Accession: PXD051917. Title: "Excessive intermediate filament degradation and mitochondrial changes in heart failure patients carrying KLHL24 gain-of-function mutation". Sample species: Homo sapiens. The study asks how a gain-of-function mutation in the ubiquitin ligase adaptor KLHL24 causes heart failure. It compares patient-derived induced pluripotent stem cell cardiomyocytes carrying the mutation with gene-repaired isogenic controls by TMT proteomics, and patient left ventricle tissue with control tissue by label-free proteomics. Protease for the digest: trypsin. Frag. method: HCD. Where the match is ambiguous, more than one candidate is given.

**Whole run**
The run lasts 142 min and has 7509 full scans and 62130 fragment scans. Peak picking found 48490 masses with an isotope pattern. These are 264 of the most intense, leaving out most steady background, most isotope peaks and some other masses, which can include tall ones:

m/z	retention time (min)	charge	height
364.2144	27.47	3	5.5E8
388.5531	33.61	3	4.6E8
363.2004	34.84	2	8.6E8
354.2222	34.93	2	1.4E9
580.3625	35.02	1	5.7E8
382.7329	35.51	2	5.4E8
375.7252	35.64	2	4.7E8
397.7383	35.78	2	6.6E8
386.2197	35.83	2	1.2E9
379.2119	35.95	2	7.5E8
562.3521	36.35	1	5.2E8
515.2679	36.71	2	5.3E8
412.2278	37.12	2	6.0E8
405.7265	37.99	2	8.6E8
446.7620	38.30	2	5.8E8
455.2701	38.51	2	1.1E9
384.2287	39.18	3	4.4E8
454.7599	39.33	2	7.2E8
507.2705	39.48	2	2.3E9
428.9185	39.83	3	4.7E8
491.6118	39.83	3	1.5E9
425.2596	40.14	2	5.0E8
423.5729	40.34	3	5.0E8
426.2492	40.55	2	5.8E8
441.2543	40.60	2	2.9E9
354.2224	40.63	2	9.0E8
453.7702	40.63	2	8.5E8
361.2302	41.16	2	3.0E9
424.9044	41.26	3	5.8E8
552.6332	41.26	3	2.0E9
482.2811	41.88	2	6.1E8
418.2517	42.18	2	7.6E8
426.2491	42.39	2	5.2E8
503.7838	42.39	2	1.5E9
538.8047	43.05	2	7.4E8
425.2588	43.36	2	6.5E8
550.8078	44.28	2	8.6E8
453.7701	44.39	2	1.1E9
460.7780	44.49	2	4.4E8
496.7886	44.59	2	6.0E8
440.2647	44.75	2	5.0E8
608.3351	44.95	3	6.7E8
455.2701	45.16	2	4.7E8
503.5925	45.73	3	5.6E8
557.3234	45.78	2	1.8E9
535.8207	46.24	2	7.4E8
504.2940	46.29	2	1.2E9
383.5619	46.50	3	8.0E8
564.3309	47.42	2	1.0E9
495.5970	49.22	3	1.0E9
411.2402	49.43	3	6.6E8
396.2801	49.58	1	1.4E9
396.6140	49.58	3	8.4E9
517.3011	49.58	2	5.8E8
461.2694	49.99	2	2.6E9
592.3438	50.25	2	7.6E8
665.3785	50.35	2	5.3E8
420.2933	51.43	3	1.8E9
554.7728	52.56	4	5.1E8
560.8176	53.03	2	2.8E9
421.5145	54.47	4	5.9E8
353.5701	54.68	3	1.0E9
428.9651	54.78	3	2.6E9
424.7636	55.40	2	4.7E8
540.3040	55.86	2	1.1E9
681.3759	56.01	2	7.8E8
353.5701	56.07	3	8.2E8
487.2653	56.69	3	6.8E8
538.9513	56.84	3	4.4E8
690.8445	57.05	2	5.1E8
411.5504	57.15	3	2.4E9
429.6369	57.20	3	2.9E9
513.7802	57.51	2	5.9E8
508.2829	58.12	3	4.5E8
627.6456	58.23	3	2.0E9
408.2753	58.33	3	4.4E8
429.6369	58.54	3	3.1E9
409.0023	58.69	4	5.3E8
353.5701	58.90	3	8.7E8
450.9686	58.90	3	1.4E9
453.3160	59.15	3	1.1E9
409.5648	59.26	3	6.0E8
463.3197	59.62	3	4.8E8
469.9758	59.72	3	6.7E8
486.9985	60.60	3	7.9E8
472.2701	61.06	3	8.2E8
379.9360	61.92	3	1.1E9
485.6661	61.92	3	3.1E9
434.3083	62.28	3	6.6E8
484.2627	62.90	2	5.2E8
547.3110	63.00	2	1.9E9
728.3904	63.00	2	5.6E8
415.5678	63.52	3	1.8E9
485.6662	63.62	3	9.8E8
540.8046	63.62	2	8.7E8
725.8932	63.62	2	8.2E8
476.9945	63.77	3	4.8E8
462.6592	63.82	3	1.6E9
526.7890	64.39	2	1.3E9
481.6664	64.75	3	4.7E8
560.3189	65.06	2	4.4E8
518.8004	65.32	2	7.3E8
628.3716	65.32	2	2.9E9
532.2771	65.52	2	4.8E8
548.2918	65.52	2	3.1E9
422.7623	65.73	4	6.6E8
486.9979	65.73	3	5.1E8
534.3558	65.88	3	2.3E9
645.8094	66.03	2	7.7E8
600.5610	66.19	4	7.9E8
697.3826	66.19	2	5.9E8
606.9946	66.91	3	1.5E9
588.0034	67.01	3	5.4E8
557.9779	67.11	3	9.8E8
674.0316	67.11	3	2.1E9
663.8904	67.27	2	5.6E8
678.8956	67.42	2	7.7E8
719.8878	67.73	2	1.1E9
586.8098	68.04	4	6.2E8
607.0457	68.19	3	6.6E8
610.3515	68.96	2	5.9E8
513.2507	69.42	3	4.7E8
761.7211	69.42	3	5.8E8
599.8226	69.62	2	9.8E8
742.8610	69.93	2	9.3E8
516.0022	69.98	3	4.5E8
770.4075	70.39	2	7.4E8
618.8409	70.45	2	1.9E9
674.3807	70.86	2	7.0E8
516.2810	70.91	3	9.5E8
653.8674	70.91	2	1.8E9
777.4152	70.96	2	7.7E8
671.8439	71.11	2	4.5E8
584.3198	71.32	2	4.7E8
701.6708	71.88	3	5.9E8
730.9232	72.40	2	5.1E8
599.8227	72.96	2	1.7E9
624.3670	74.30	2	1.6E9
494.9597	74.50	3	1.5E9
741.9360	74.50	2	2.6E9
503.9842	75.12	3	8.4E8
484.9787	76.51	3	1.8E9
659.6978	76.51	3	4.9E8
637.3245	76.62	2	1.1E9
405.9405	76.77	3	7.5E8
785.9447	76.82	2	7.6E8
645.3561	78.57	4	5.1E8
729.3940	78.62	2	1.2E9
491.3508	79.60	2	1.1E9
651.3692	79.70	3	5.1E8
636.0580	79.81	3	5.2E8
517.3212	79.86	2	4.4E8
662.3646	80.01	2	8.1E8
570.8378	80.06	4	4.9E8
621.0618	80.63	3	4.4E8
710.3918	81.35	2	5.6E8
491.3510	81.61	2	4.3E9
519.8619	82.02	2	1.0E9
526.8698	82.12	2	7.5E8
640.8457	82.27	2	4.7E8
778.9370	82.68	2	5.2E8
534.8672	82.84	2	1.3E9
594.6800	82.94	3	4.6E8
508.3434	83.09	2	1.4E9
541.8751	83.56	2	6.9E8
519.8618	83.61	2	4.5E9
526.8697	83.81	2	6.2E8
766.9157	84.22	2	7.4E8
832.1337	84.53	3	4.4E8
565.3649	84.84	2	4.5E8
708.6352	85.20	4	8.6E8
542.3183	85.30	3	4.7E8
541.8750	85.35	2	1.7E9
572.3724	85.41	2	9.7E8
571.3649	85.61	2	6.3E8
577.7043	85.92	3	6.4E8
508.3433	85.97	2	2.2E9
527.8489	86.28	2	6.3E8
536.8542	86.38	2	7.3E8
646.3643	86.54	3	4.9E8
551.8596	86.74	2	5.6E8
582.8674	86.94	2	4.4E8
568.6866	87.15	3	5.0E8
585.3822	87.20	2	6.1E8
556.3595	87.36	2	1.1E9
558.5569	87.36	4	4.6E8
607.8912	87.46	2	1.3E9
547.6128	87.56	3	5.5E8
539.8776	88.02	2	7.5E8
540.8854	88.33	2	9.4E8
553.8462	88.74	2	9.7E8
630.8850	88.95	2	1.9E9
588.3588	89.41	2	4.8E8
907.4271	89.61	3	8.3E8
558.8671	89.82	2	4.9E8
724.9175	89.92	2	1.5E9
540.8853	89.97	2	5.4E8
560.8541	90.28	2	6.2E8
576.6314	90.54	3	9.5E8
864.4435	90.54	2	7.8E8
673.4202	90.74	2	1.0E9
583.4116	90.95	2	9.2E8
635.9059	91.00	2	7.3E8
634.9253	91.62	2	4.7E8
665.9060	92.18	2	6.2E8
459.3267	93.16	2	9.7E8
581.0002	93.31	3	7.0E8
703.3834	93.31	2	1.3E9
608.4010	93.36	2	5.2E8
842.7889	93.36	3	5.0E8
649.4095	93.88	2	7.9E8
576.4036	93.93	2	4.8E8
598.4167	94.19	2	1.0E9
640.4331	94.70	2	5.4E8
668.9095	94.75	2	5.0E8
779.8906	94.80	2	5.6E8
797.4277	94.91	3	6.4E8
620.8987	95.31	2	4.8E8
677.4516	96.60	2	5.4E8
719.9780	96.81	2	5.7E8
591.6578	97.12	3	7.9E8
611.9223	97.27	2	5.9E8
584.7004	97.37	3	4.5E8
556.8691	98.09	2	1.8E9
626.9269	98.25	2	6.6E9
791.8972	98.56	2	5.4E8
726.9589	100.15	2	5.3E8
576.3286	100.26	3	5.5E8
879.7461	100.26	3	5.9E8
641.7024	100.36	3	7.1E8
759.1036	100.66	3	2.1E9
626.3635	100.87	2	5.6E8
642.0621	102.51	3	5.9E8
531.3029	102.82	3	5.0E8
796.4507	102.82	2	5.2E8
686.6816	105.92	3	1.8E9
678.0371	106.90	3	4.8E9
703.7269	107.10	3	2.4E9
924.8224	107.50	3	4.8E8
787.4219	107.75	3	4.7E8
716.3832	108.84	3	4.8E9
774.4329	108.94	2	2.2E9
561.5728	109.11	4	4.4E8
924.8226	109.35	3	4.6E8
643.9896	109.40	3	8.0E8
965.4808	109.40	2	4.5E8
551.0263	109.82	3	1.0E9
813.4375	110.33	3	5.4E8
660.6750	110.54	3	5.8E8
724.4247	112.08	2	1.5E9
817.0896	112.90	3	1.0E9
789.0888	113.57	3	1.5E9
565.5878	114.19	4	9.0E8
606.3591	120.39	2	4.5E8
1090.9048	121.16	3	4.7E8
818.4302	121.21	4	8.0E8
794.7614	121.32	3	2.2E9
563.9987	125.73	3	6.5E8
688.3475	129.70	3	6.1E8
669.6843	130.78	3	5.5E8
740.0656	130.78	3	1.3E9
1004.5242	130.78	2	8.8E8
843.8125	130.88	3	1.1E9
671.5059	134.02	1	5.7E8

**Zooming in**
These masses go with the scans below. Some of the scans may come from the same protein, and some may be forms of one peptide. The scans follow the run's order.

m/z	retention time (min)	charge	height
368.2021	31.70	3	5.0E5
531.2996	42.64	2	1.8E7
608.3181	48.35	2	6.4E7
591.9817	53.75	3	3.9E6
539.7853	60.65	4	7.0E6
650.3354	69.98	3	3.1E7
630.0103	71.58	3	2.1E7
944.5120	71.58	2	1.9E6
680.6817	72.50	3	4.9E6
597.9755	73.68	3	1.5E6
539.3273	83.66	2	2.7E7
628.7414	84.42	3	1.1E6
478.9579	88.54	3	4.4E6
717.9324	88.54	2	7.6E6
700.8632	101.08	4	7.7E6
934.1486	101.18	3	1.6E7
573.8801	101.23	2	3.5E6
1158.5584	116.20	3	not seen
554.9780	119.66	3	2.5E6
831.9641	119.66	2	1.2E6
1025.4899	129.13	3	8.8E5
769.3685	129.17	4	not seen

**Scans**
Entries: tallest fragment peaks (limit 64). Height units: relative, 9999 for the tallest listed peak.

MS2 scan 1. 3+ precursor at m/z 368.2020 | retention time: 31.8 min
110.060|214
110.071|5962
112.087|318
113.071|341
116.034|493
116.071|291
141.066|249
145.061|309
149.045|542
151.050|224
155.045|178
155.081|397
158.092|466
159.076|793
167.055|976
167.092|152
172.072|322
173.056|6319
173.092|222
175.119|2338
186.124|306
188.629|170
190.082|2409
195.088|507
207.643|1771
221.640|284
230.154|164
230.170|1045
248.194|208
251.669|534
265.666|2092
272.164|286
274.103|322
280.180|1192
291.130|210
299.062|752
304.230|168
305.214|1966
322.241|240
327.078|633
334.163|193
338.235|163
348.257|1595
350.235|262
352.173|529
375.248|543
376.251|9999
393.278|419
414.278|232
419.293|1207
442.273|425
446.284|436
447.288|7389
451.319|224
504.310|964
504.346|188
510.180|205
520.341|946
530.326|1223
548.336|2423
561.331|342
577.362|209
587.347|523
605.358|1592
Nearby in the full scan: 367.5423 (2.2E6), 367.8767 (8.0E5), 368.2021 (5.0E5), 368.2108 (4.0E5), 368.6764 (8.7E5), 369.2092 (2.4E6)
Matched peaks: nothing assigned
Putative peptide: no peptide assigned

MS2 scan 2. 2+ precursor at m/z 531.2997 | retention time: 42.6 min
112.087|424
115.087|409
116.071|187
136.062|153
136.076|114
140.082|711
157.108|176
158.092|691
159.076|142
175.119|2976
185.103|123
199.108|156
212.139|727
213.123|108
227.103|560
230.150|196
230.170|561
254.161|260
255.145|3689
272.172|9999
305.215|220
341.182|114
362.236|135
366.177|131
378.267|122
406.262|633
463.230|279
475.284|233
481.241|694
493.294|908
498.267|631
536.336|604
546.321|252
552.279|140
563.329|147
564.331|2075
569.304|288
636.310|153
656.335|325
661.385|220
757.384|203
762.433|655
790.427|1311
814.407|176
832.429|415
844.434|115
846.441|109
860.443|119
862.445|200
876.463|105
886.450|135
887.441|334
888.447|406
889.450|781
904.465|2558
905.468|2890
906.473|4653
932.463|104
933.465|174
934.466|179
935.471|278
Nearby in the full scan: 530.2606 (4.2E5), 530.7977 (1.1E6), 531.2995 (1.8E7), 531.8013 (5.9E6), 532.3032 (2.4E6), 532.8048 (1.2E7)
Matched peaks: 175.119 y1 | 272.172 y2 | 498.267 y4 | 569.304 y5 | 656.335 y6 | 406.262 b1 | 493.294 b2 | 564.331 b3 | 661.385 b4 | 790.427 b5 | 157.108 y1-H2O | 158.092 y1-NH3 | 254.161 y2-H2O | 255.145 y2-NH3 | 481.241 y4-NH3 | 552.279 y5-NH3 | 475.284 b2-H2O | 546.321 b3-H2O | 378.267 a1 | 536.336 a3 | 762.433 a5 | 159.076 internal SA | 199.108 internal PE-CO | 227.103 internal PE | 112.087 immonium R-NH3 | 305.215 cleaved tag
Putative peptide: [TMTpro]-TSAPEPR
Certainty: 99%
Could also be: nothing close

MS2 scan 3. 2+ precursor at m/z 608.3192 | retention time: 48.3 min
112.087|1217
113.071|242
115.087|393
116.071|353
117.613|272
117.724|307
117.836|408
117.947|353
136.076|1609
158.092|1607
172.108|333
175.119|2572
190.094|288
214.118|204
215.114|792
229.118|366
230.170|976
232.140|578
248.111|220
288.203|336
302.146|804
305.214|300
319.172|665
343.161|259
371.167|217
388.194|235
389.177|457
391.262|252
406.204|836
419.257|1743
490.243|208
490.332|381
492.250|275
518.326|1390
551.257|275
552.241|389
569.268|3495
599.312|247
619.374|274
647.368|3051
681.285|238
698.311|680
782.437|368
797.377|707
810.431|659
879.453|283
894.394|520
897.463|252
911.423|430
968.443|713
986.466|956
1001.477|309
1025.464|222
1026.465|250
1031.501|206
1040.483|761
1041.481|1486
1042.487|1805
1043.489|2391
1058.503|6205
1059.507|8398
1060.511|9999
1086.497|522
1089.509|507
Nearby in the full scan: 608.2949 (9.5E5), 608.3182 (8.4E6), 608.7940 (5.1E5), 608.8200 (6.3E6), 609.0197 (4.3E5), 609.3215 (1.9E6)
Matched peaks: 175.119 y1 | 232.140 y2 | 319.172 y3 | 406.204 y4 | 569.268 y5 | 698.311 y6 | 797.377 y7 | 419.257 b1 | 518.326 b2 | 647.368 b3 | 810.431 b4 | 897.463 b5 | 158.092 y1-NH3 | 215.114 y2-NH3 | 302.146 y3-NH3 | 388.194 y4-H2O | 389.177 y4-NH3 | 551.257 y5-H2O | 552.241 y5-NH3 | 681.285 y6-NH3 | 879.453 b5-H2O | 391.262 a1 | 490.332 a2 | 619.374 a3 | 782.437 a4 | 599.312 p-H2O++ | 112.087 immonium R-NH3 | 136.076 immonium Y | 305.214 cleaved tag
Putative peptide: [TMTpro]-NVEYSSGR
Certainty: 99%
Could also be: nothing close

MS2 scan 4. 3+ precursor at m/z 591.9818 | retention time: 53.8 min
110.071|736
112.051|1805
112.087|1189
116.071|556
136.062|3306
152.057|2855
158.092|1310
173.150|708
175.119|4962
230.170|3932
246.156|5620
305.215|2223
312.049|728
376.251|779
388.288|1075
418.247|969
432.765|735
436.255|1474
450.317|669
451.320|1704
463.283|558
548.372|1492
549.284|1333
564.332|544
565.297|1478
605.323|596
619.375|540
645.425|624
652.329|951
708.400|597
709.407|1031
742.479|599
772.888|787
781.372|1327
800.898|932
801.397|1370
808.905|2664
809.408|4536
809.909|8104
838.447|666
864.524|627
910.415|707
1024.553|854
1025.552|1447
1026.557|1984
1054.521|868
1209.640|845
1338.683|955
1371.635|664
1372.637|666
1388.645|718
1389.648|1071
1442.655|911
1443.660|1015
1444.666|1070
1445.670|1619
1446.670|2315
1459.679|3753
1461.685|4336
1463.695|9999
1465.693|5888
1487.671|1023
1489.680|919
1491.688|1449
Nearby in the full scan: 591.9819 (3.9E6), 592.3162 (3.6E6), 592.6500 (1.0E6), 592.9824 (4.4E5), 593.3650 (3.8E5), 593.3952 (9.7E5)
Matched peaks: 175.119 y1 | 246.156 y2 | 864.524 y5 | 432.765 y5++ | 1209.640 y8 | 605.323 y8++ | 1338.683 y9 | 436.255 b1 | 565.297 b2 | 652.329 b3 | 781.372 b4 | 910.415 b5 | 158.092 y1-NH3 | 112.087 immonium R-NH3 | 305.215 cleaved tag
Putative peptide: [TMTpro]-MESEEGK[TMTpro]EAR
Certainty: 99%
Could also be: nothing close

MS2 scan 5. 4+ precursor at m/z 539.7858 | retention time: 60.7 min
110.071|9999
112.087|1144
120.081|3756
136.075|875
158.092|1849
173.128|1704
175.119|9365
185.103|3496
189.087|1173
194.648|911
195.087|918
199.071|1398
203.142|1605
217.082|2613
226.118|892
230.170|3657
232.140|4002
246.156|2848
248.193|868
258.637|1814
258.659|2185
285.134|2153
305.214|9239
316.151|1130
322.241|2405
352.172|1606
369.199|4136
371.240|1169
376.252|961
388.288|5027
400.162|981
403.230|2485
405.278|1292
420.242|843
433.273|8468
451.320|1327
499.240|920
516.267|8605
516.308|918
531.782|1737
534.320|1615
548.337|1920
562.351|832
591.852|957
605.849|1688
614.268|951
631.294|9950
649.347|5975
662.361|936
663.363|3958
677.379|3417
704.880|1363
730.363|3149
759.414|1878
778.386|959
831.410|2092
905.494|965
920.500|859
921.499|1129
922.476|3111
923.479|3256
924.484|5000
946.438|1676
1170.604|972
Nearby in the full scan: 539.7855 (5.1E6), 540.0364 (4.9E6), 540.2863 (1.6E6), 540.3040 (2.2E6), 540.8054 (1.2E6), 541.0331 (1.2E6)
Matched peaks: 175.119 y1 | 232.140 y2 | 369.199 y3 | 185.103 y3++ | 516.267 y4 | 258.637 y4++ | 631.294 y5 | 316.151 y5++ | 730.363 y6 | 831.410 y7 | 946.438 y8 | 433.273 b1 | 534.320 b2 | 649.347 b3 | 778.386 b4 | 605.849 b5++ | 663.363 b6++ | 158.092 y1-NH3 | 352.172 y3-NH3 | 499.240 y4-NH3 | 614.268 y5-NH3 | 516.308 b2-H2O | 704.880 b7-H2O++ | 405.278 a1 | 189.087 internal TD-CO | 195.087 internal HG | 199.071 internal TD-H2O | 217.082 internal TD | 285.134 internal FH | 400.162 internal DFH | 548.337 internal K[TMTpro]D | 562.351 internal EK[TMTpro] | 677.379 internal DEK[TMTpro] | 110.071 immonium H | 112.087 immonium R-NH3 | 120.081 immonium F | 305.214 cleaved tag
Putative peptide: [TMTpro]-QTDEK[TMTpro]DTVDFHGR
Certainty: 99%
Could also be: nothing close

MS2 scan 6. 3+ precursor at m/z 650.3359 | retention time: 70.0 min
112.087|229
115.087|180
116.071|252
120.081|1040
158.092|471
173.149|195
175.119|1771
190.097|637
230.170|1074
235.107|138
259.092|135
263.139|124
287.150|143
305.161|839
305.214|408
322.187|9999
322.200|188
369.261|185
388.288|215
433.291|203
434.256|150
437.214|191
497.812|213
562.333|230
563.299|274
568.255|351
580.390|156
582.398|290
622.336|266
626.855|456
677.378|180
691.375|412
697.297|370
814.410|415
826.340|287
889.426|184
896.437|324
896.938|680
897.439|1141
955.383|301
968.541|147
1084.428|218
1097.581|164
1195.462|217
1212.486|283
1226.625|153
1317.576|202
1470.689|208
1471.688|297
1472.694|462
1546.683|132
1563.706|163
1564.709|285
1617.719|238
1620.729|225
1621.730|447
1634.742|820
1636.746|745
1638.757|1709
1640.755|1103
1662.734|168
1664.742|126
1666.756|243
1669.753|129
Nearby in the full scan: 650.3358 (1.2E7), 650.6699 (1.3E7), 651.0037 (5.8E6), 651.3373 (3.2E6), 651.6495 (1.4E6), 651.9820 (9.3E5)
Matched peaks: 175.119 y1 | 322.187 y2 | 437.214 y3 | 568.255 y4 | 697.297 y5 | 826.340 y6 | 955.383 y7 | 1084.428 y8 | 1212.486 y9 | 369.261 b1++ | 433.291 b2++ | 497.812 b3++ | 562.333 b4++ | 626.855 b5++ | 691.375 b6++ | 814.410 b8++ | 158.092 y1-NH3 | 305.161 y2-NH3 | 1195.462 y9-NH3 | 259.092 internal EE | 112.087 immonium R-NH3 | 120.081 immonium F | 305.214 cleaved tag
Putative peptide: [TMTpro]-K[TMTpro]QEEEEMDFR
Certainty: 99%
Could also be: nothing close

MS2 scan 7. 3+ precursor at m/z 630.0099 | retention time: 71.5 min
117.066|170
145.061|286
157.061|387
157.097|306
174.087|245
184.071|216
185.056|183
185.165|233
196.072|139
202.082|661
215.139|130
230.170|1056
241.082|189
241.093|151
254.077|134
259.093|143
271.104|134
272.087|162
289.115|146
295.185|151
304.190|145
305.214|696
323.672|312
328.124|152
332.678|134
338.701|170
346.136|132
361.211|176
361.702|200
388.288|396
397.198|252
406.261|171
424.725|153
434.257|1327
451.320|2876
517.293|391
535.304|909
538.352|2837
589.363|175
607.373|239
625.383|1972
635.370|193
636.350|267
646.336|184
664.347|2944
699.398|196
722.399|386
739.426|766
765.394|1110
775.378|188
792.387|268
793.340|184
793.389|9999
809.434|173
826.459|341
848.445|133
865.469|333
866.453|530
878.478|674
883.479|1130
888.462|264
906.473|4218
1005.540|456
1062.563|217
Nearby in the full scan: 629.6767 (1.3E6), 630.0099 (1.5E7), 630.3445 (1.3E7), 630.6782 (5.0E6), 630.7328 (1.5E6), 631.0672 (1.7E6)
Matched peaks: 451.320 y1 | 538.352 y2 | 625.383 y3 | 739.426 y4 | 826.459 y5 | 883.479 y6 | 434.257 b1 | 535.304 b2 | 664.347 b3 | 793.389 b4 | 906.473 b5 | 1005.540 b6 | 1062.563 b7 | 607.373 y3-H2O | 304.190 y3-H2O++ | 722.399 y4-NH3 | 361.211 y4-H2O++ | 361.702 y4-NH3++ | 809.434 y5-NH3 | 865.469 y6-H2O | 866.453 y6-NH3 | 517.293 b2-H2O | 646.336 b3-H2O | 775.378 b4-H2O | 888.462 b5-H2O | 406.261 a1 | 636.350 a3 | 765.394 a4 | 878.478 a5 | 117.066 internal GS-CO | 145.061 internal GS | 157.097 internal VG | 174.087 internal SN-CO | 184.071 internal SN-H2O | 202.082 internal SN | 241.082 internal EE-H2O | 259.093 internal EE | 271.104 internal SNS-H2O | 289.115 internal SNS | 346.136 internal GSNS | 305.214 cleaved tag
Putative peptide: [TMTpro]-ETEELVGSNSSK[TMTpro]
Certainty: 99%
Could also be: nothing close

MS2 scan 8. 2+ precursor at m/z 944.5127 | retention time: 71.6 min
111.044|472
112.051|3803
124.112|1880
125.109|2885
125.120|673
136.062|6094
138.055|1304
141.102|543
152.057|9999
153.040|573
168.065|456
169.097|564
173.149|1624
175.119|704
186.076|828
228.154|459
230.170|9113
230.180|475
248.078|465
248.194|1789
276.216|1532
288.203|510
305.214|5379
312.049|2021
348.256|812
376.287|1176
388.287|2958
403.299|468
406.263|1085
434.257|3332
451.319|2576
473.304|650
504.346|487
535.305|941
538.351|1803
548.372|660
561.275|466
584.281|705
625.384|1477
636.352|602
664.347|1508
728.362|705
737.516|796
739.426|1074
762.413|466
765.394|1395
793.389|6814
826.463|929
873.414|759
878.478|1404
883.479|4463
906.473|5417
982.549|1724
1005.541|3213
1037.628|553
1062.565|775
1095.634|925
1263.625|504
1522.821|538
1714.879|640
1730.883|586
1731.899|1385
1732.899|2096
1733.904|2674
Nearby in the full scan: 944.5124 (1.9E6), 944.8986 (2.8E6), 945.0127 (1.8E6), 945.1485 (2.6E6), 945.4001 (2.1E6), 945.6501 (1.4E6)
The same neutral mass as scan 7, in a different charge state and at about the same time. Shared peaks include that scan's b6, b7, y1, y2, y3, y4, y5 and y6.
Matched peaks: 451.319 y1 | 538.351 y2 | 625.384 y3 | 739.426 y4 | 826.463 y5 | 883.479 y6 | 982.549 y7 | 1095.634 y8 | 434.257 b1 | 535.305 b2 | 664.347 b3 | 793.389 b4 | 906.473 b5 | 1005.541 b6 | 1062.565 b7 | 406.263 a1 | 636.352 a3 | 765.394 a4 | 878.478 a5 | 305.214 cleaved tag
Putative peptide: [TMTpro]-ETEELVGSNSSK[TMTpro]
Certainty: 99%
Could also be: nothing close

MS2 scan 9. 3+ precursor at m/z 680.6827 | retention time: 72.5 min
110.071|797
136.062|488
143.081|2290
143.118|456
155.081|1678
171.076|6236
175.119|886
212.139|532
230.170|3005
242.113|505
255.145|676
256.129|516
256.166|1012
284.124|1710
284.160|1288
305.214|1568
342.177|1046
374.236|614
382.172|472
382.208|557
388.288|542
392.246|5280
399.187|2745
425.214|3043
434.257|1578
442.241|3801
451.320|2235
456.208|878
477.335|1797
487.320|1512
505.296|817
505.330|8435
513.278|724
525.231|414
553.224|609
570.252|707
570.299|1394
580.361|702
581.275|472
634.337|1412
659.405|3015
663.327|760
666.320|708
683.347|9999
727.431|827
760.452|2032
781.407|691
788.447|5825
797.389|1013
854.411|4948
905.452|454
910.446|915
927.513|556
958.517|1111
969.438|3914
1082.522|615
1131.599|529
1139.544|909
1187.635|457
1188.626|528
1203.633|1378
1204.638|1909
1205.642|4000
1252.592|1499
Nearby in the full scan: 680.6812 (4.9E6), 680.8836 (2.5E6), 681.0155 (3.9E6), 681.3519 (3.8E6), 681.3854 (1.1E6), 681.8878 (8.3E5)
Matched peaks: 175.119 y1 | 442.241 y4 | 513.278 y5 | 570.299 y6 | 683.347 y7 | 342.177 y7++ | 797.389 y8 | 854.411 y9 | 969.438 y10 | 1082.522 y11 | 1139.544 y12 | 1252.592 y13 | 392.246 b1 | 505.330 b2 | 659.405 b4 | 788.447 b5 | 958.517 b7 | 255.145 y2-NH3 | 425.214 y4-NH3 | 666.320 y7-NH3 | 487.320 b2-H2O | 477.335 a2 | 760.452 a5 | 143.081 internal P[Oxidation]G-CO | 155.081 internal PG | 171.076 internal P[Oxidation]G | 242.113 internal P[Oxidation]GA | 284.124 internal PGE | 284.160 internal P[Oxidation]GL | 399.187 internal P[Oxidation]GLD | 456.208 internal P[Oxidation]GLDG | 570.252 internal P[Oxidation]GLDGN | 305.214 cleaved tag
Putative peptide: [TMTpro]-SLPGEP[Oxidation]GLDGNP[Oxidation]GAP[Oxidation]GPR
Certainty: 75%
Could also be: nothing close

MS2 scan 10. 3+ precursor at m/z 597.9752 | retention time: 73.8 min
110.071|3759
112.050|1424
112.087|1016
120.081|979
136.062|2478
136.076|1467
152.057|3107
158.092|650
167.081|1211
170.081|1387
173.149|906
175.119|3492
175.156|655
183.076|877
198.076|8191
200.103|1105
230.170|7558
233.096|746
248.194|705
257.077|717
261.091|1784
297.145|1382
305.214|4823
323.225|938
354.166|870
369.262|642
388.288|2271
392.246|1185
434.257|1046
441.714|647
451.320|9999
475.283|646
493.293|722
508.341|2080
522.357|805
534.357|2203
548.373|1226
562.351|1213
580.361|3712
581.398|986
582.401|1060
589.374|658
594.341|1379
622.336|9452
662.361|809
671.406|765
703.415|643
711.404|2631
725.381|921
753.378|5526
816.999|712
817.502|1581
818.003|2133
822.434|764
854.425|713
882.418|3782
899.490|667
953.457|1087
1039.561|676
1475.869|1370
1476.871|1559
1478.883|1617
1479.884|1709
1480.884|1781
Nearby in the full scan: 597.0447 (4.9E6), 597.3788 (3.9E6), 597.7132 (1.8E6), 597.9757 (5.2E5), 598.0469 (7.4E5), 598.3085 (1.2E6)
Matched peaks: 451.320 y1 | 580.361 y2 | 711.404 y3 | 392.246 b1 | 493.293 b2 | 622.336 b3 | 753.378 b4 | 882.418 b5 | 953.457 b6 | 562.351 y2-H2O | 822.434 y4-NH3 | 475.283 b2-H2O | 594.341 a3 | 725.381 a4 | 854.425 a5 | 305.214 cleaved tag
Putative peptide: [TMTpro]-STEMEAQMEK[TMTpro]
Certainty: 99%
Could also be: nothing close

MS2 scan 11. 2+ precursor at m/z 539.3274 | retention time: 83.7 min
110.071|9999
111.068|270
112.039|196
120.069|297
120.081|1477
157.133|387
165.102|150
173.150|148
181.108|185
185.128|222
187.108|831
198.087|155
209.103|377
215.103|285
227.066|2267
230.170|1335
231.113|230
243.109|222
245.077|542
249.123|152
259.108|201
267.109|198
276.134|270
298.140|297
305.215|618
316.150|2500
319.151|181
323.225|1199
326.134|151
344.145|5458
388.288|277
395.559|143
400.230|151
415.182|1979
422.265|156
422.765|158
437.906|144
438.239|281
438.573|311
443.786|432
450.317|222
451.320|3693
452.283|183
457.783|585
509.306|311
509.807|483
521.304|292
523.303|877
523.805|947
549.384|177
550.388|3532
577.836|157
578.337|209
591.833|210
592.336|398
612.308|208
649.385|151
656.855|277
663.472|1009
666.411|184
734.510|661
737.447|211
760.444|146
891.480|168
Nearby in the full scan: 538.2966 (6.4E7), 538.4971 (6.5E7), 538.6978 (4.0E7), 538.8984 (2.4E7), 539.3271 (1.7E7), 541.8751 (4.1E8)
Matched peaks: 451.320 y1 | 550.388 y2 | 663.472 y3 | 734.510 y4 | 245.077 b2 | 344.145 b3 | 415.182 b4 | 227.066 b2-H2O | 326.134 b3-H2O | 316.150 a3 | 157.133 internal AI-CO | 185.128 internal AI | 187.108 internal DV-CO | 215.103 internal DV | 305.215 cleaved tag
Putative peptide: [Acetyl]-SDVAIVK[TMTpro]
Certainty: 99%
Could also be: nothing close

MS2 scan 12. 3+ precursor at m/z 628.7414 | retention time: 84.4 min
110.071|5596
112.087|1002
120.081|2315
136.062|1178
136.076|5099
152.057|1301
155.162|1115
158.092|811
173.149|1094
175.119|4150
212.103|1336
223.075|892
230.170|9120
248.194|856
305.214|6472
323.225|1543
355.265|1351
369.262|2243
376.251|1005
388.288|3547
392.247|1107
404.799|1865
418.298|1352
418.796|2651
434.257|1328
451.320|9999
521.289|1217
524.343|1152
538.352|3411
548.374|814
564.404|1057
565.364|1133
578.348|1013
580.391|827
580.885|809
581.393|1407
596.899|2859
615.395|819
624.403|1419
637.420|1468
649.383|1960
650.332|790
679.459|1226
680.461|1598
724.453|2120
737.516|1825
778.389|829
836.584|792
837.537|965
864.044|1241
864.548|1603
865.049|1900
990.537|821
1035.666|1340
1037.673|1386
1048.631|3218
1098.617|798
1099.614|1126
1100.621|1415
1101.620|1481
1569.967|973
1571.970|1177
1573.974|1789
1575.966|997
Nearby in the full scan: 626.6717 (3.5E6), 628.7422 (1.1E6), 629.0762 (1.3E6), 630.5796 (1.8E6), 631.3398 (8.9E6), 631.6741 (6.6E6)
Matched peaks: 451.320 y1 | 538.352 y2 | 637.420 y3 | 724.453 y4 | 837.537 y5 | 1048.631 y7 | 737.516 b1 | 369.262 b1++ | 836.584 b2 | 418.796 b2++ | 524.343 b4++ | 580.885 b5++ | 624.403 b6++ | 615.395 b6-H2O++ | 305.214 cleaved tag
Putative peptide: [TMTpro]-K[TMTpro]VPNLSVSK[TMTpro]
Certainty: 99%
Could also be: nothing close

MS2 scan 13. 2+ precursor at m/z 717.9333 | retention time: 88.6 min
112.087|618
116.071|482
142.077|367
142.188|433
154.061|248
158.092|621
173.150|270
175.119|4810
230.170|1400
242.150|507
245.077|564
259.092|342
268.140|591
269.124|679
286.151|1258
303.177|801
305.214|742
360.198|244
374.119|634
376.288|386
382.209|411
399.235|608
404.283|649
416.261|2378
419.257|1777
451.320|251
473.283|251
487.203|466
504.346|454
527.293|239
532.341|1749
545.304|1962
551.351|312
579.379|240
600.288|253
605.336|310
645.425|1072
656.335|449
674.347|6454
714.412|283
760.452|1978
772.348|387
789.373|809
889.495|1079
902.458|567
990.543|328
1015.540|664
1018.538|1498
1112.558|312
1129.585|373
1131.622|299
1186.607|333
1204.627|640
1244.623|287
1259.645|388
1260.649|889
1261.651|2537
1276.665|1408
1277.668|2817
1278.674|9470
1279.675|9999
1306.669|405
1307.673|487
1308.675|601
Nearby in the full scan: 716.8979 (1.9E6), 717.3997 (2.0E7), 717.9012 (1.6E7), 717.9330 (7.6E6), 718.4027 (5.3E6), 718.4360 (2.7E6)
Matched peaks: 451.320 y1 | 579.379 y3 | 404.283 b1 | 551.351 b2 | 714.412 b3 | 504.346 y2-H2O | 376.288 a1 | 305.214 cleaved tag
Putative peptide: [TMTpro]-VFYAAGAK[TMTpro]
Certainty: 55%
Could also be: [TMTpro]-MSALVRGLQR, probability 10%
Likely co-fragmented peptide: [TMTpro]-NLLDEELQR/2 at m/z 717.40, with 175.119 y1 | 303.177 y2 | 416.261 y3 | 532.341 b2 | 545.304 y4 | 645.425 b3 | 674.347 y5 | 760.452 b4 | 789.373 y6 | 889.495 b5 | 902.458 y7 | 1015.540 y8 | 1018.538 b6 | 1131.622 b7

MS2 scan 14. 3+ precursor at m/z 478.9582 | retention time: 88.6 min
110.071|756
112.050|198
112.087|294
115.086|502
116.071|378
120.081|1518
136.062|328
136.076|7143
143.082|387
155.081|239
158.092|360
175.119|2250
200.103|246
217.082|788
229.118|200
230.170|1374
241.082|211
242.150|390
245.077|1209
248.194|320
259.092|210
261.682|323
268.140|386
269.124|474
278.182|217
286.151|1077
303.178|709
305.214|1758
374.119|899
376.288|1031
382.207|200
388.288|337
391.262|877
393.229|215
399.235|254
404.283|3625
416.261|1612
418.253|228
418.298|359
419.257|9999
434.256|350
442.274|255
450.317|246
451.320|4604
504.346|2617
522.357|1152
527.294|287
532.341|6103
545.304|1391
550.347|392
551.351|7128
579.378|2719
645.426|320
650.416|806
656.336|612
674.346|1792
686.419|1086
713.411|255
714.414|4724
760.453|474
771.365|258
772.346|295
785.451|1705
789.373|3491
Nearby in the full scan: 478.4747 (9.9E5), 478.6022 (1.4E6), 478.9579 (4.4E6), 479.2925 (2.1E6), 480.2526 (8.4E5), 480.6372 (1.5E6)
Matched peaks: 451.320 y1 | 522.357 y2 | 261.682 y2++ | 579.378 y3 | 650.416 y4 | 404.283 b1 | 551.351 b2 | 714.414 b3 | 785.451 b4 | 504.346 y2-H2O | 376.288 a1 | 686.419 a3 | 115.086 internal AA-CO | 143.082 internal AA | 200.103 internal AAG | 120.081 immonium F | 136.076 immonium Y | 305.214 cleaved tag
Putative peptide: [TMTpro]-VFYAAGAK[TMTpro]
Certainty: 99%
Could also be: nothing close
Likely co-fragmented peptide: [TMTpro]-NLLDEELQR/3 at m/z 478.60, with 175.119 y1 | 303.178 y2 | 416.261 y3 | 532.341 b2 | 545.304 y4 | 645.426 b3 | 674.346 y5 | 760.453 b4 | 789.373 y6

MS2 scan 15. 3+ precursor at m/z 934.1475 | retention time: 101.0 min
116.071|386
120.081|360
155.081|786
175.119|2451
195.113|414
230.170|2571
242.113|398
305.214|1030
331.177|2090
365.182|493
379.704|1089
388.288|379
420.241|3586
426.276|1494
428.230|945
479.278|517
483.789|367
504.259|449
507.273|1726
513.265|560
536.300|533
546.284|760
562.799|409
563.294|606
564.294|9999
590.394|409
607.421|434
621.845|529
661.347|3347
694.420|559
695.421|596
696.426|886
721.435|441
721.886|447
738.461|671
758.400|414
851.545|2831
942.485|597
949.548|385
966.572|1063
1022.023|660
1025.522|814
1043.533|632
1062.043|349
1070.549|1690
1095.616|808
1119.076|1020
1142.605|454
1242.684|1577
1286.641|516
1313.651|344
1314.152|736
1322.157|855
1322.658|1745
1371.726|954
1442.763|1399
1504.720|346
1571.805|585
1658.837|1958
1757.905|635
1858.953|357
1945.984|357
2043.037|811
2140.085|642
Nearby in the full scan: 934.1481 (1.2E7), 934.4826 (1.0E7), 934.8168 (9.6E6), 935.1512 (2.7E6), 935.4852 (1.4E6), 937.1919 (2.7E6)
Matched peaks: 175.119 y1 | 607.421 y2 | 738.461 y3 | 851.545 y4 | 426.276 y4++ | 966.572 y5 | 483.789 y5++ | 1095.616 y6 | 1242.684 y7 | 621.845 y7++ | 1371.726 y8 | 1442.763 y9 | 721.886 y9++ | 1571.805 y10 | 1658.837 y11 | 1757.905 y12 | 1858.953 y13 | 1945.984 y14 | 2043.037 y15 | 1022.023 y15++ | 2140.085 y16 | 1070.549 y16++ | 1119.076 y17++ | 420.241 b1 | 507.273 b2 | 564.294 b3 | 661.347 b4 | 758.400 b5 | 942.485 b7 | 1043.533 b8 | 1142.605 b9 | 590.394 y2-NH3 | 721.435 y3-NH3 | 949.548 y5-NH3 | 1062.043 y16-NH3++ | 546.284 b3-H2O | 1025.522 b8-H2O | 479.278 a2 | 536.300 a3 | 155.081 internal GP | 195.113 internal PP | 242.113 internal SGP | 120.081 immonium F | 305.214 cleaved tag
Putative peptide: [TMTpro]-DSGPPPSTVSEAEFEDIMK[TMTpro]R
Certainty: 99%
Could also be: nothing close

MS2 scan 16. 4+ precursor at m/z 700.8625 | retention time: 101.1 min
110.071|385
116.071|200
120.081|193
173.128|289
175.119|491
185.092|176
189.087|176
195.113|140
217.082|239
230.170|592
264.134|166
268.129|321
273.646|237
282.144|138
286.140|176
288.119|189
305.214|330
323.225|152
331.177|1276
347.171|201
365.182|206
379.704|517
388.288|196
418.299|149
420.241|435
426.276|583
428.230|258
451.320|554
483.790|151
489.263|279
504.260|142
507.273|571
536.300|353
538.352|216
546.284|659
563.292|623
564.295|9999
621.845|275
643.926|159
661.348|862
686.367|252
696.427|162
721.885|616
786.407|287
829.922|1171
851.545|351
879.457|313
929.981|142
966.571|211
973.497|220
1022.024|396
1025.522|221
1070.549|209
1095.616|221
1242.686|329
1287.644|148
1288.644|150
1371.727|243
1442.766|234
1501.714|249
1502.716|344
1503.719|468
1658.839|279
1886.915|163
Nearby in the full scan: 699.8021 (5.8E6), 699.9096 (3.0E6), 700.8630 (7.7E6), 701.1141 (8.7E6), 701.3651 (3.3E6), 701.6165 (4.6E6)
Same neutral mass as scan 15, in a different charge state and at about the same time. Shared peaks include scan 15's y7, y7++, y8, y9, y9++, y11, y15++ and y16++.
Matched peaks: 175.119 y1 | 851.545 y4 | 426.276 y4++ | 966.571 y5 | 483.790 y5++ | 1095.616 y6 | 1242.686 y7 | 621.845 y7++ | 1371.727 y8 | 686.367 y8++ | 1442.766 y9 | 721.885 y9++ | 786.407 y10++ | 1658.839 y11 | 829.922 y11++ | 879.457 y12++ | 929.981 y13++ | 973.497 y14++ | 1022.024 y15++ | 1070.549 y16++ | 420.241 b1 | 507.273 b2 | 564.295 b3 | 661.348 b4 | 489.263 b2-H2O | 546.284 b3-H2O | 1025.522 b8-H2O | 536.300 a3 | 185.092 internal PS | 189.087 internal ST | 195.113 internal PP | 217.082 internal SE | 264.134 internal PPS-H2O | 268.129 internal PST-H2O | 282.144 internal PPS | 286.140 internal PST | 288.119 internal SEA | 120.081 immonium F | 305.214 cleaved tag
Putative peptide: [TMTpro]-DSGPPPSTVSEAEFEDIMK[TMTpro]R
Certainty: 99%
Could also be: nothing close

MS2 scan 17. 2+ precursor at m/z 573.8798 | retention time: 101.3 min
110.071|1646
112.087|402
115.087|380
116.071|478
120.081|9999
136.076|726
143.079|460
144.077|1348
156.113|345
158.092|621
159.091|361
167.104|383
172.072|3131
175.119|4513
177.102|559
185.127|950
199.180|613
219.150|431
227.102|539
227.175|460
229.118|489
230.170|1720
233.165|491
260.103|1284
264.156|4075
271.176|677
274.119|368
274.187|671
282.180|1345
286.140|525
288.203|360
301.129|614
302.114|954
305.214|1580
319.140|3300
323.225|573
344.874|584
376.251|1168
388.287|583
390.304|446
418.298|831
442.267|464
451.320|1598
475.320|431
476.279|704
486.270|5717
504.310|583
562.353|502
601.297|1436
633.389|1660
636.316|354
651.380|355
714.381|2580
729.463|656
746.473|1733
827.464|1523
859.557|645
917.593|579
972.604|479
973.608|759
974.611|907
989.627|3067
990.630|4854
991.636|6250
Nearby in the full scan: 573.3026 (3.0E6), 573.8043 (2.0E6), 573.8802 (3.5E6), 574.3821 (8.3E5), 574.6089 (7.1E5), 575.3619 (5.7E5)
Matched peaks: 175.119 y1 | 288.203 y2 | 729.463 y7 | 418.298 b1 | 475.320 b2 | 562.353 b3 | 633.389 b4 | 746.473 b5 | 859.557 b6 | 158.092 y1-NH3 | 271.176 y2-NH3 | 390.304 a1 | 112.087 immonium R-NH3 | 305.214 cleaved tag
Putative peptide: [TMTpro]-LGSALLIR
Certainty: 90%
Could also be: nothing close

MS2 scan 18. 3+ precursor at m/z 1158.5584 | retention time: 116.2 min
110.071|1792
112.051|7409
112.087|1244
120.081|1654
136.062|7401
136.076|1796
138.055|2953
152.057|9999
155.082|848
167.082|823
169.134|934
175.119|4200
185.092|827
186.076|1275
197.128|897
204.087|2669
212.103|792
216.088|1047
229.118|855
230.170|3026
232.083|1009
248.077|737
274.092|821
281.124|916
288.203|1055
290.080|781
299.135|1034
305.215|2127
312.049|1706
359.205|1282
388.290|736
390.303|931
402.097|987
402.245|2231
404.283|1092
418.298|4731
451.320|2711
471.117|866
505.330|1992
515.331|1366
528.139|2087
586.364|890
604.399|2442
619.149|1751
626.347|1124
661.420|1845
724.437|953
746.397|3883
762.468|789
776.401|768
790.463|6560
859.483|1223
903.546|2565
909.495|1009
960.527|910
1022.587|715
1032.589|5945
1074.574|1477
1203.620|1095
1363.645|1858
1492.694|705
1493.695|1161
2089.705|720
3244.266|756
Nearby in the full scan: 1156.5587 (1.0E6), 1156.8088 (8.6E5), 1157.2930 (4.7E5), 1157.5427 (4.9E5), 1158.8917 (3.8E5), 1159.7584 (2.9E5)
Matched peaks: 175.119 y1 | 288.203 y2 | 402.245 y3 | 515.331 y4 | 586.364 y5 | 746.397 y6 | 859.483 y7 | 960.527 y8 | 1074.574 y9 | 1203.620 y10 | 1363.645 y11 | 1492.694 y12 | 418.298 b1 | 505.330 b2 | 604.399 b3 | 661.420 b4 | 790.463 b5 | 903.546 b6 | 1032.589 b7 | 390.303 a1 | 762.468 a5 | 281.124 internal PSN-H2O | 299.135 internal PSN | 112.087 immonium R-NH3 | 136.076 immonium Y | 305.215 cleaved tag | 1493.695 y12 M+1
Putative peptide: [TMTpro]-ISVGEIEPSNYGSDDLEC[Carbamidomethyl]ENTIC[Carbamidomethyl]ALNIR selected as M+1
Certainty: 98%
Could also be: nothing close

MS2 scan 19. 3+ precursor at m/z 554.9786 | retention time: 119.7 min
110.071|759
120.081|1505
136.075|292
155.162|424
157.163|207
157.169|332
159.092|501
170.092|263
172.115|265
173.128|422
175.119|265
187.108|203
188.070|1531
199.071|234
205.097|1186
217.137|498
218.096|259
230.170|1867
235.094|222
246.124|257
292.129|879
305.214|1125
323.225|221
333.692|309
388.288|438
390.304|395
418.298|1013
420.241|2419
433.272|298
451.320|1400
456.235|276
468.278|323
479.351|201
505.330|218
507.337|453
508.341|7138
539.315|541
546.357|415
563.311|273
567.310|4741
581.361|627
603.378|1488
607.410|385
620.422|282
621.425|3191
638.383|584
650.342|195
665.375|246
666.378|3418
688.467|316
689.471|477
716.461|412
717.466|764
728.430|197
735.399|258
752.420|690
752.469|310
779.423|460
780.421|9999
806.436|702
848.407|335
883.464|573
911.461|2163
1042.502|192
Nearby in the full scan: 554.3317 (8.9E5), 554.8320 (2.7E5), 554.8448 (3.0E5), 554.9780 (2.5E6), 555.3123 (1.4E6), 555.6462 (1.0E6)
Matched peaks: 451.320 y1 | 508.341 y2 | 621.425 y3 | 752.469 y4 | 420.241 b1 | 567.310 b2 | 666.378 b3 | 780.421 b4 | 911.461 b5 | 1042.502 b6 | 539.315 a2 | 638.383 a3 | 883.464 a5 | 120.081 immonium F | 305.214 cleaved tag
Putative peptide: [TMTpro]-DFVNMMLGK[TMTpro]
Certainty: 99%
Could also be: nothing close

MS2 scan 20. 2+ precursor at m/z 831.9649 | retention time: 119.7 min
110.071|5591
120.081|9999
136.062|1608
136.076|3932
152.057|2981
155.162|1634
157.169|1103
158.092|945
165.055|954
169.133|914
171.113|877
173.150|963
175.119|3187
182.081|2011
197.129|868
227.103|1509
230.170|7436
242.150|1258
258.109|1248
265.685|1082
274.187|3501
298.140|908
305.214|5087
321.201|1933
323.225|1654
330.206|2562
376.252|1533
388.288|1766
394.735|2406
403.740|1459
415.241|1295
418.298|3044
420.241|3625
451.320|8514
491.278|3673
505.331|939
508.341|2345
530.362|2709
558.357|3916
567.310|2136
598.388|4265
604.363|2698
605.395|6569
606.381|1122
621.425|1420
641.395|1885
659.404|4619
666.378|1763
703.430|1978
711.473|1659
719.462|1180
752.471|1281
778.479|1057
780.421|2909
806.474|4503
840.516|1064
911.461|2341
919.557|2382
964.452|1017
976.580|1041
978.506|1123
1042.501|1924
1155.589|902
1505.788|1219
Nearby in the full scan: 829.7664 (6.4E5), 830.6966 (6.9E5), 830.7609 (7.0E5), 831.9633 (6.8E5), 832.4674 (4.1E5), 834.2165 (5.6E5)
Same neutral mass as scan 19, in a different charge state and at about the same time. Shared peaks include that scan's b3, b4, b5, b6, y1, y2, y3 and y4.
Matched peaks: 451.320 y1 | 508.341 y2 | 621.425 y3 | 752.471 y4 | 420.241 b1 | 567.310 b2 | 666.378 b3 | 780.421 b4 | 911.461 b5 | 1042.501 b6 | 1155.589 b7 | 120.081 immonium F | 305.214 cleaved tag
Putative peptide: [TMTpro]-DFVNMMLGK[TMTpro]
Certainty: 99%
Could also be: nothing close

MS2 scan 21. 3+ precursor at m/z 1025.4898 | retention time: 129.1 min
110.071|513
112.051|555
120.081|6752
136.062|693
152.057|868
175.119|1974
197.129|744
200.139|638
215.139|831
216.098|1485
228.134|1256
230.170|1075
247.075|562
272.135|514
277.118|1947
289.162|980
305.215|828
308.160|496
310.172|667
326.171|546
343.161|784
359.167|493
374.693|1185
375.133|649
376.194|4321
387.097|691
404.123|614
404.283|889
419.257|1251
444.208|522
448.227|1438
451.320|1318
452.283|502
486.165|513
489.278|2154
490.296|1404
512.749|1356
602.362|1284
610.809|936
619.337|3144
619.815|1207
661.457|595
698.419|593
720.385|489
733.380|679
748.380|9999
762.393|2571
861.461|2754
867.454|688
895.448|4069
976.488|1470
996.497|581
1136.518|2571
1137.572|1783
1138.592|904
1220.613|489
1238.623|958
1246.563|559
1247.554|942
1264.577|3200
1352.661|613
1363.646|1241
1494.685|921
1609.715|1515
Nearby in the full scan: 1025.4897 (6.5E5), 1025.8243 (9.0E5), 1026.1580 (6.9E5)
Matched peaks: 175.119 y1 | 289.162 y2 | 376.194 y3 | 489.278 y4 | 602.362 y5 | 762.393 y6 | 861.461 y7 | 976.488 y8 | 1136.518 y9 | 1264.577 y10 | 1363.646 y11 | 1494.685 y12 | 1609.715 y13 | 419.257 b1 | 490.296 b2 | 619.337 b3 | 748.380 b4 | 895.448 b5 | 1137.572 b7 | 1238.623 b8 | 1352.661 b9 | 272.135 y2-NH3 | 359.167 y3-NH3 | 1246.563 y10-H2O | 1247.554 y10-NH3 | 1220.613 b8-H2O | 720.385 a4 | 867.454 a5 | 197.129 internal LT-H2O | 200.139 internal NI-CO | 215.139 internal LT | 216.098 internal TN | 228.134 internal NI | 247.075 internal DM | 277.118 internal EF | 343.161 internal NID | 375.133 internal C[Carbamidomethyl]DV | 404.123 internal QC[Carbamidomethyl]D | 444.208 internal TNID | 120.081 immonium F | 305.215 cleaved tag
Putative peptide: [TMTpro]-NAEEFELTNIDMVQC[Carbamidomethyl]DVC[Carbamidomethyl]LLSNR
Certainty: 99%
Could also be: nothing close

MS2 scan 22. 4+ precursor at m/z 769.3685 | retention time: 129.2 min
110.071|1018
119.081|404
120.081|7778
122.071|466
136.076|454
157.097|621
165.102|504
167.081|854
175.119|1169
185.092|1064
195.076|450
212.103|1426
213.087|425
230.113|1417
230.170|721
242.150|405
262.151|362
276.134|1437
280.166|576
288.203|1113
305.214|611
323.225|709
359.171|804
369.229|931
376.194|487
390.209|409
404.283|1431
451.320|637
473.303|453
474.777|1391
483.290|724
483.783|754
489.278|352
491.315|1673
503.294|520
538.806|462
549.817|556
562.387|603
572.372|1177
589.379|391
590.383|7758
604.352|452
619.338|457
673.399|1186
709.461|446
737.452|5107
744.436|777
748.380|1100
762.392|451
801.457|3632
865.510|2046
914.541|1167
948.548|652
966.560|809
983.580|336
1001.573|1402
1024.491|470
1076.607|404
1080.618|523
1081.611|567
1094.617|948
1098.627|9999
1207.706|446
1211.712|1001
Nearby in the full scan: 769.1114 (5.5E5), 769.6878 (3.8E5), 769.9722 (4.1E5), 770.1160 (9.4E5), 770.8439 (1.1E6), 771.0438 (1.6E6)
The same neutral mass as scan 21, in a different charge state and at about the same time. The peaks in common include scan 21's b3, b4, y1, y3, y4 and y6.
Matched peaks: 175.119 y1 | 376.194 y3 | 489.278 y4 | 762.392 y6 | 619.338 b3 | 748.380 b4 | 1024.491 b6 | 359.171 y3-NH3 | 120.081 immonium F | 305.214 cleaved tag
Putative peptide: [TMTpro]-NAEEFELTNIDMVQC[Carbamidomethyl]DVC[Carbamidomethyl]LLSNR
Certainty: 90%
Could also be: nothing close
Likely co-fragmented peptide: [TMTpro]-VSVFQTQLPSLGAGLLQSR/3 at m/z 769.11, with 262.151 y2 | 390.209 y3 | 491.315 b2 | 503.294 y4 | 590.383 b3 | 673.399 y6 | 737.452 b4 | 744.436 y7 | 801.457 y8 | 865.510 b5 | 914.541 y9 | 966.560 b6 | 1001.573 y10 | 1094.617 b7 | 1098.627 y11 | 1207.706 b8 | 1211.712 y12

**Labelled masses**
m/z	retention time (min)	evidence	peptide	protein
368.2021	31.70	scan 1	unknown	-
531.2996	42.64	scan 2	[TMTpro]-TSAPEPR	PPP4R2
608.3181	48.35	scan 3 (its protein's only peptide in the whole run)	[TMTpro]-NVEYSSGR	APOBEC2 (rests on one peptide)
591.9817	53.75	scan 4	[TMTpro]-MESEEGK[TMTpro]EAR	PML
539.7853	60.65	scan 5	[TMTpro]-QTDEK[TMTpro]DTVDFHGR	COL19A1
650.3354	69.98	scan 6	[TMTpro]-K[TMTpro]QEEEEMDFR	AKT1
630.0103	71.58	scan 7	[TMTpro]-ETEELVGSNSSK[TMTpro]	PPP4R2
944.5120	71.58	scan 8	[TMTpro]-ETEELVGSNSSK[TMTpro]	PPP4R2
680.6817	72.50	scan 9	[TMTpro]-SLPGEP[Oxidation]GLDGNP[Oxidation]GAP[Oxidation]GPR (uncertain)	COL19A1, if the peptide is right
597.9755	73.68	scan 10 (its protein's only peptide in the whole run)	[TMTpro]-STEMEAQMEK[TMTpro]	CTTNBP2 (rests on one peptide)
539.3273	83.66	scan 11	[Acetyl]-SDVAIVK[TMTpro]	AKT1
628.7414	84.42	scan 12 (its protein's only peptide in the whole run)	[TMTpro]-K[TMTpro]VPNLSVSK[TMTpro]	H1-6 (rests on one peptide)
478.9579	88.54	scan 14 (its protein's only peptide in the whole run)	[TMTpro]-VFYAAGAK[TMTpro]	DHRS7B (rests on one peptide)
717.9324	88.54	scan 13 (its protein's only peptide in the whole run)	[TMTpro]-VFYAAGAK[TMTpro] (uncertain)	DHRS7B, if the peptide is right (rests on one peptide)
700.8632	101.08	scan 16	[TMTpro]-DSGPPPSTVSEAEFEDIMK[TMTpro]R	CPSF7
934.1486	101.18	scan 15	[TMTpro]-DSGPPPSTVSEAEFEDIMK[TMTpro]R	CPSF7
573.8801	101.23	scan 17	[TMTpro]-LGSALLIR	COL19A1
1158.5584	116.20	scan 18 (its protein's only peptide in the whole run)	[TMTpro]-ISVGEIEPSNYGSDDLEC[Carbamidomethyl]ENTIC[Carbamidomethyl]ALNIR selected as M+1	CTTNBP2 (rests on one peptide)
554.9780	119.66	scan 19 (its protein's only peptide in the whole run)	[TMTpro]-DFVNMMLGK[TMTpro]	AIF1L (rests on one peptide)
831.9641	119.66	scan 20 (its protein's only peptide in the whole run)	[TMTpro]-DFVNMMLGK[TMTpro]	AIF1L (rests on one peptide)
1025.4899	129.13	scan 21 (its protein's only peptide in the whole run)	[TMTpro]-NAEEFELTNIDMVQC[Carbamidomethyl]DVC[Carbamidomethyl]LLSNR	METTL5 (rests on one peptide)
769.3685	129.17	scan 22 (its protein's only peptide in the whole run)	[TMTpro]-NAEEFELTNIDMVQC[Carbamidomethyl]DVC[Carbamidomethyl]LLSNR	METTL5 (rests on one peptide)

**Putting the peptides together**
- Scans 2, 7 and 8: 2 peptides of Serine/threonine-protein phosphatase 4 regulatory subunit 2 (PPP4R2, Q9NY27). These scans cover residues 62-68 and 379-390 of its 417 residues.
- Scans 5 and 17: 2 peptides of Collagen alpha-1(XIX) chain (COL19A1, Q14993). These scans cover residues 79-86 and 196-208 of its 1142 residues. Scan 9 may belong here too.
- Scans 6 and 11: 2 peptides of RAC-alpha serine/threonine-protein kinase (AKT1, P31749). These scans cover residues 2-8 and 112-121 of its 480 residues.
- Scans 10 and 18: 2 peptides of Cortactin-binding protein 2 (CTTNBP2, Q8WZ74). These scans cover residues 220-229 and 974-1001 of its 1663 residues.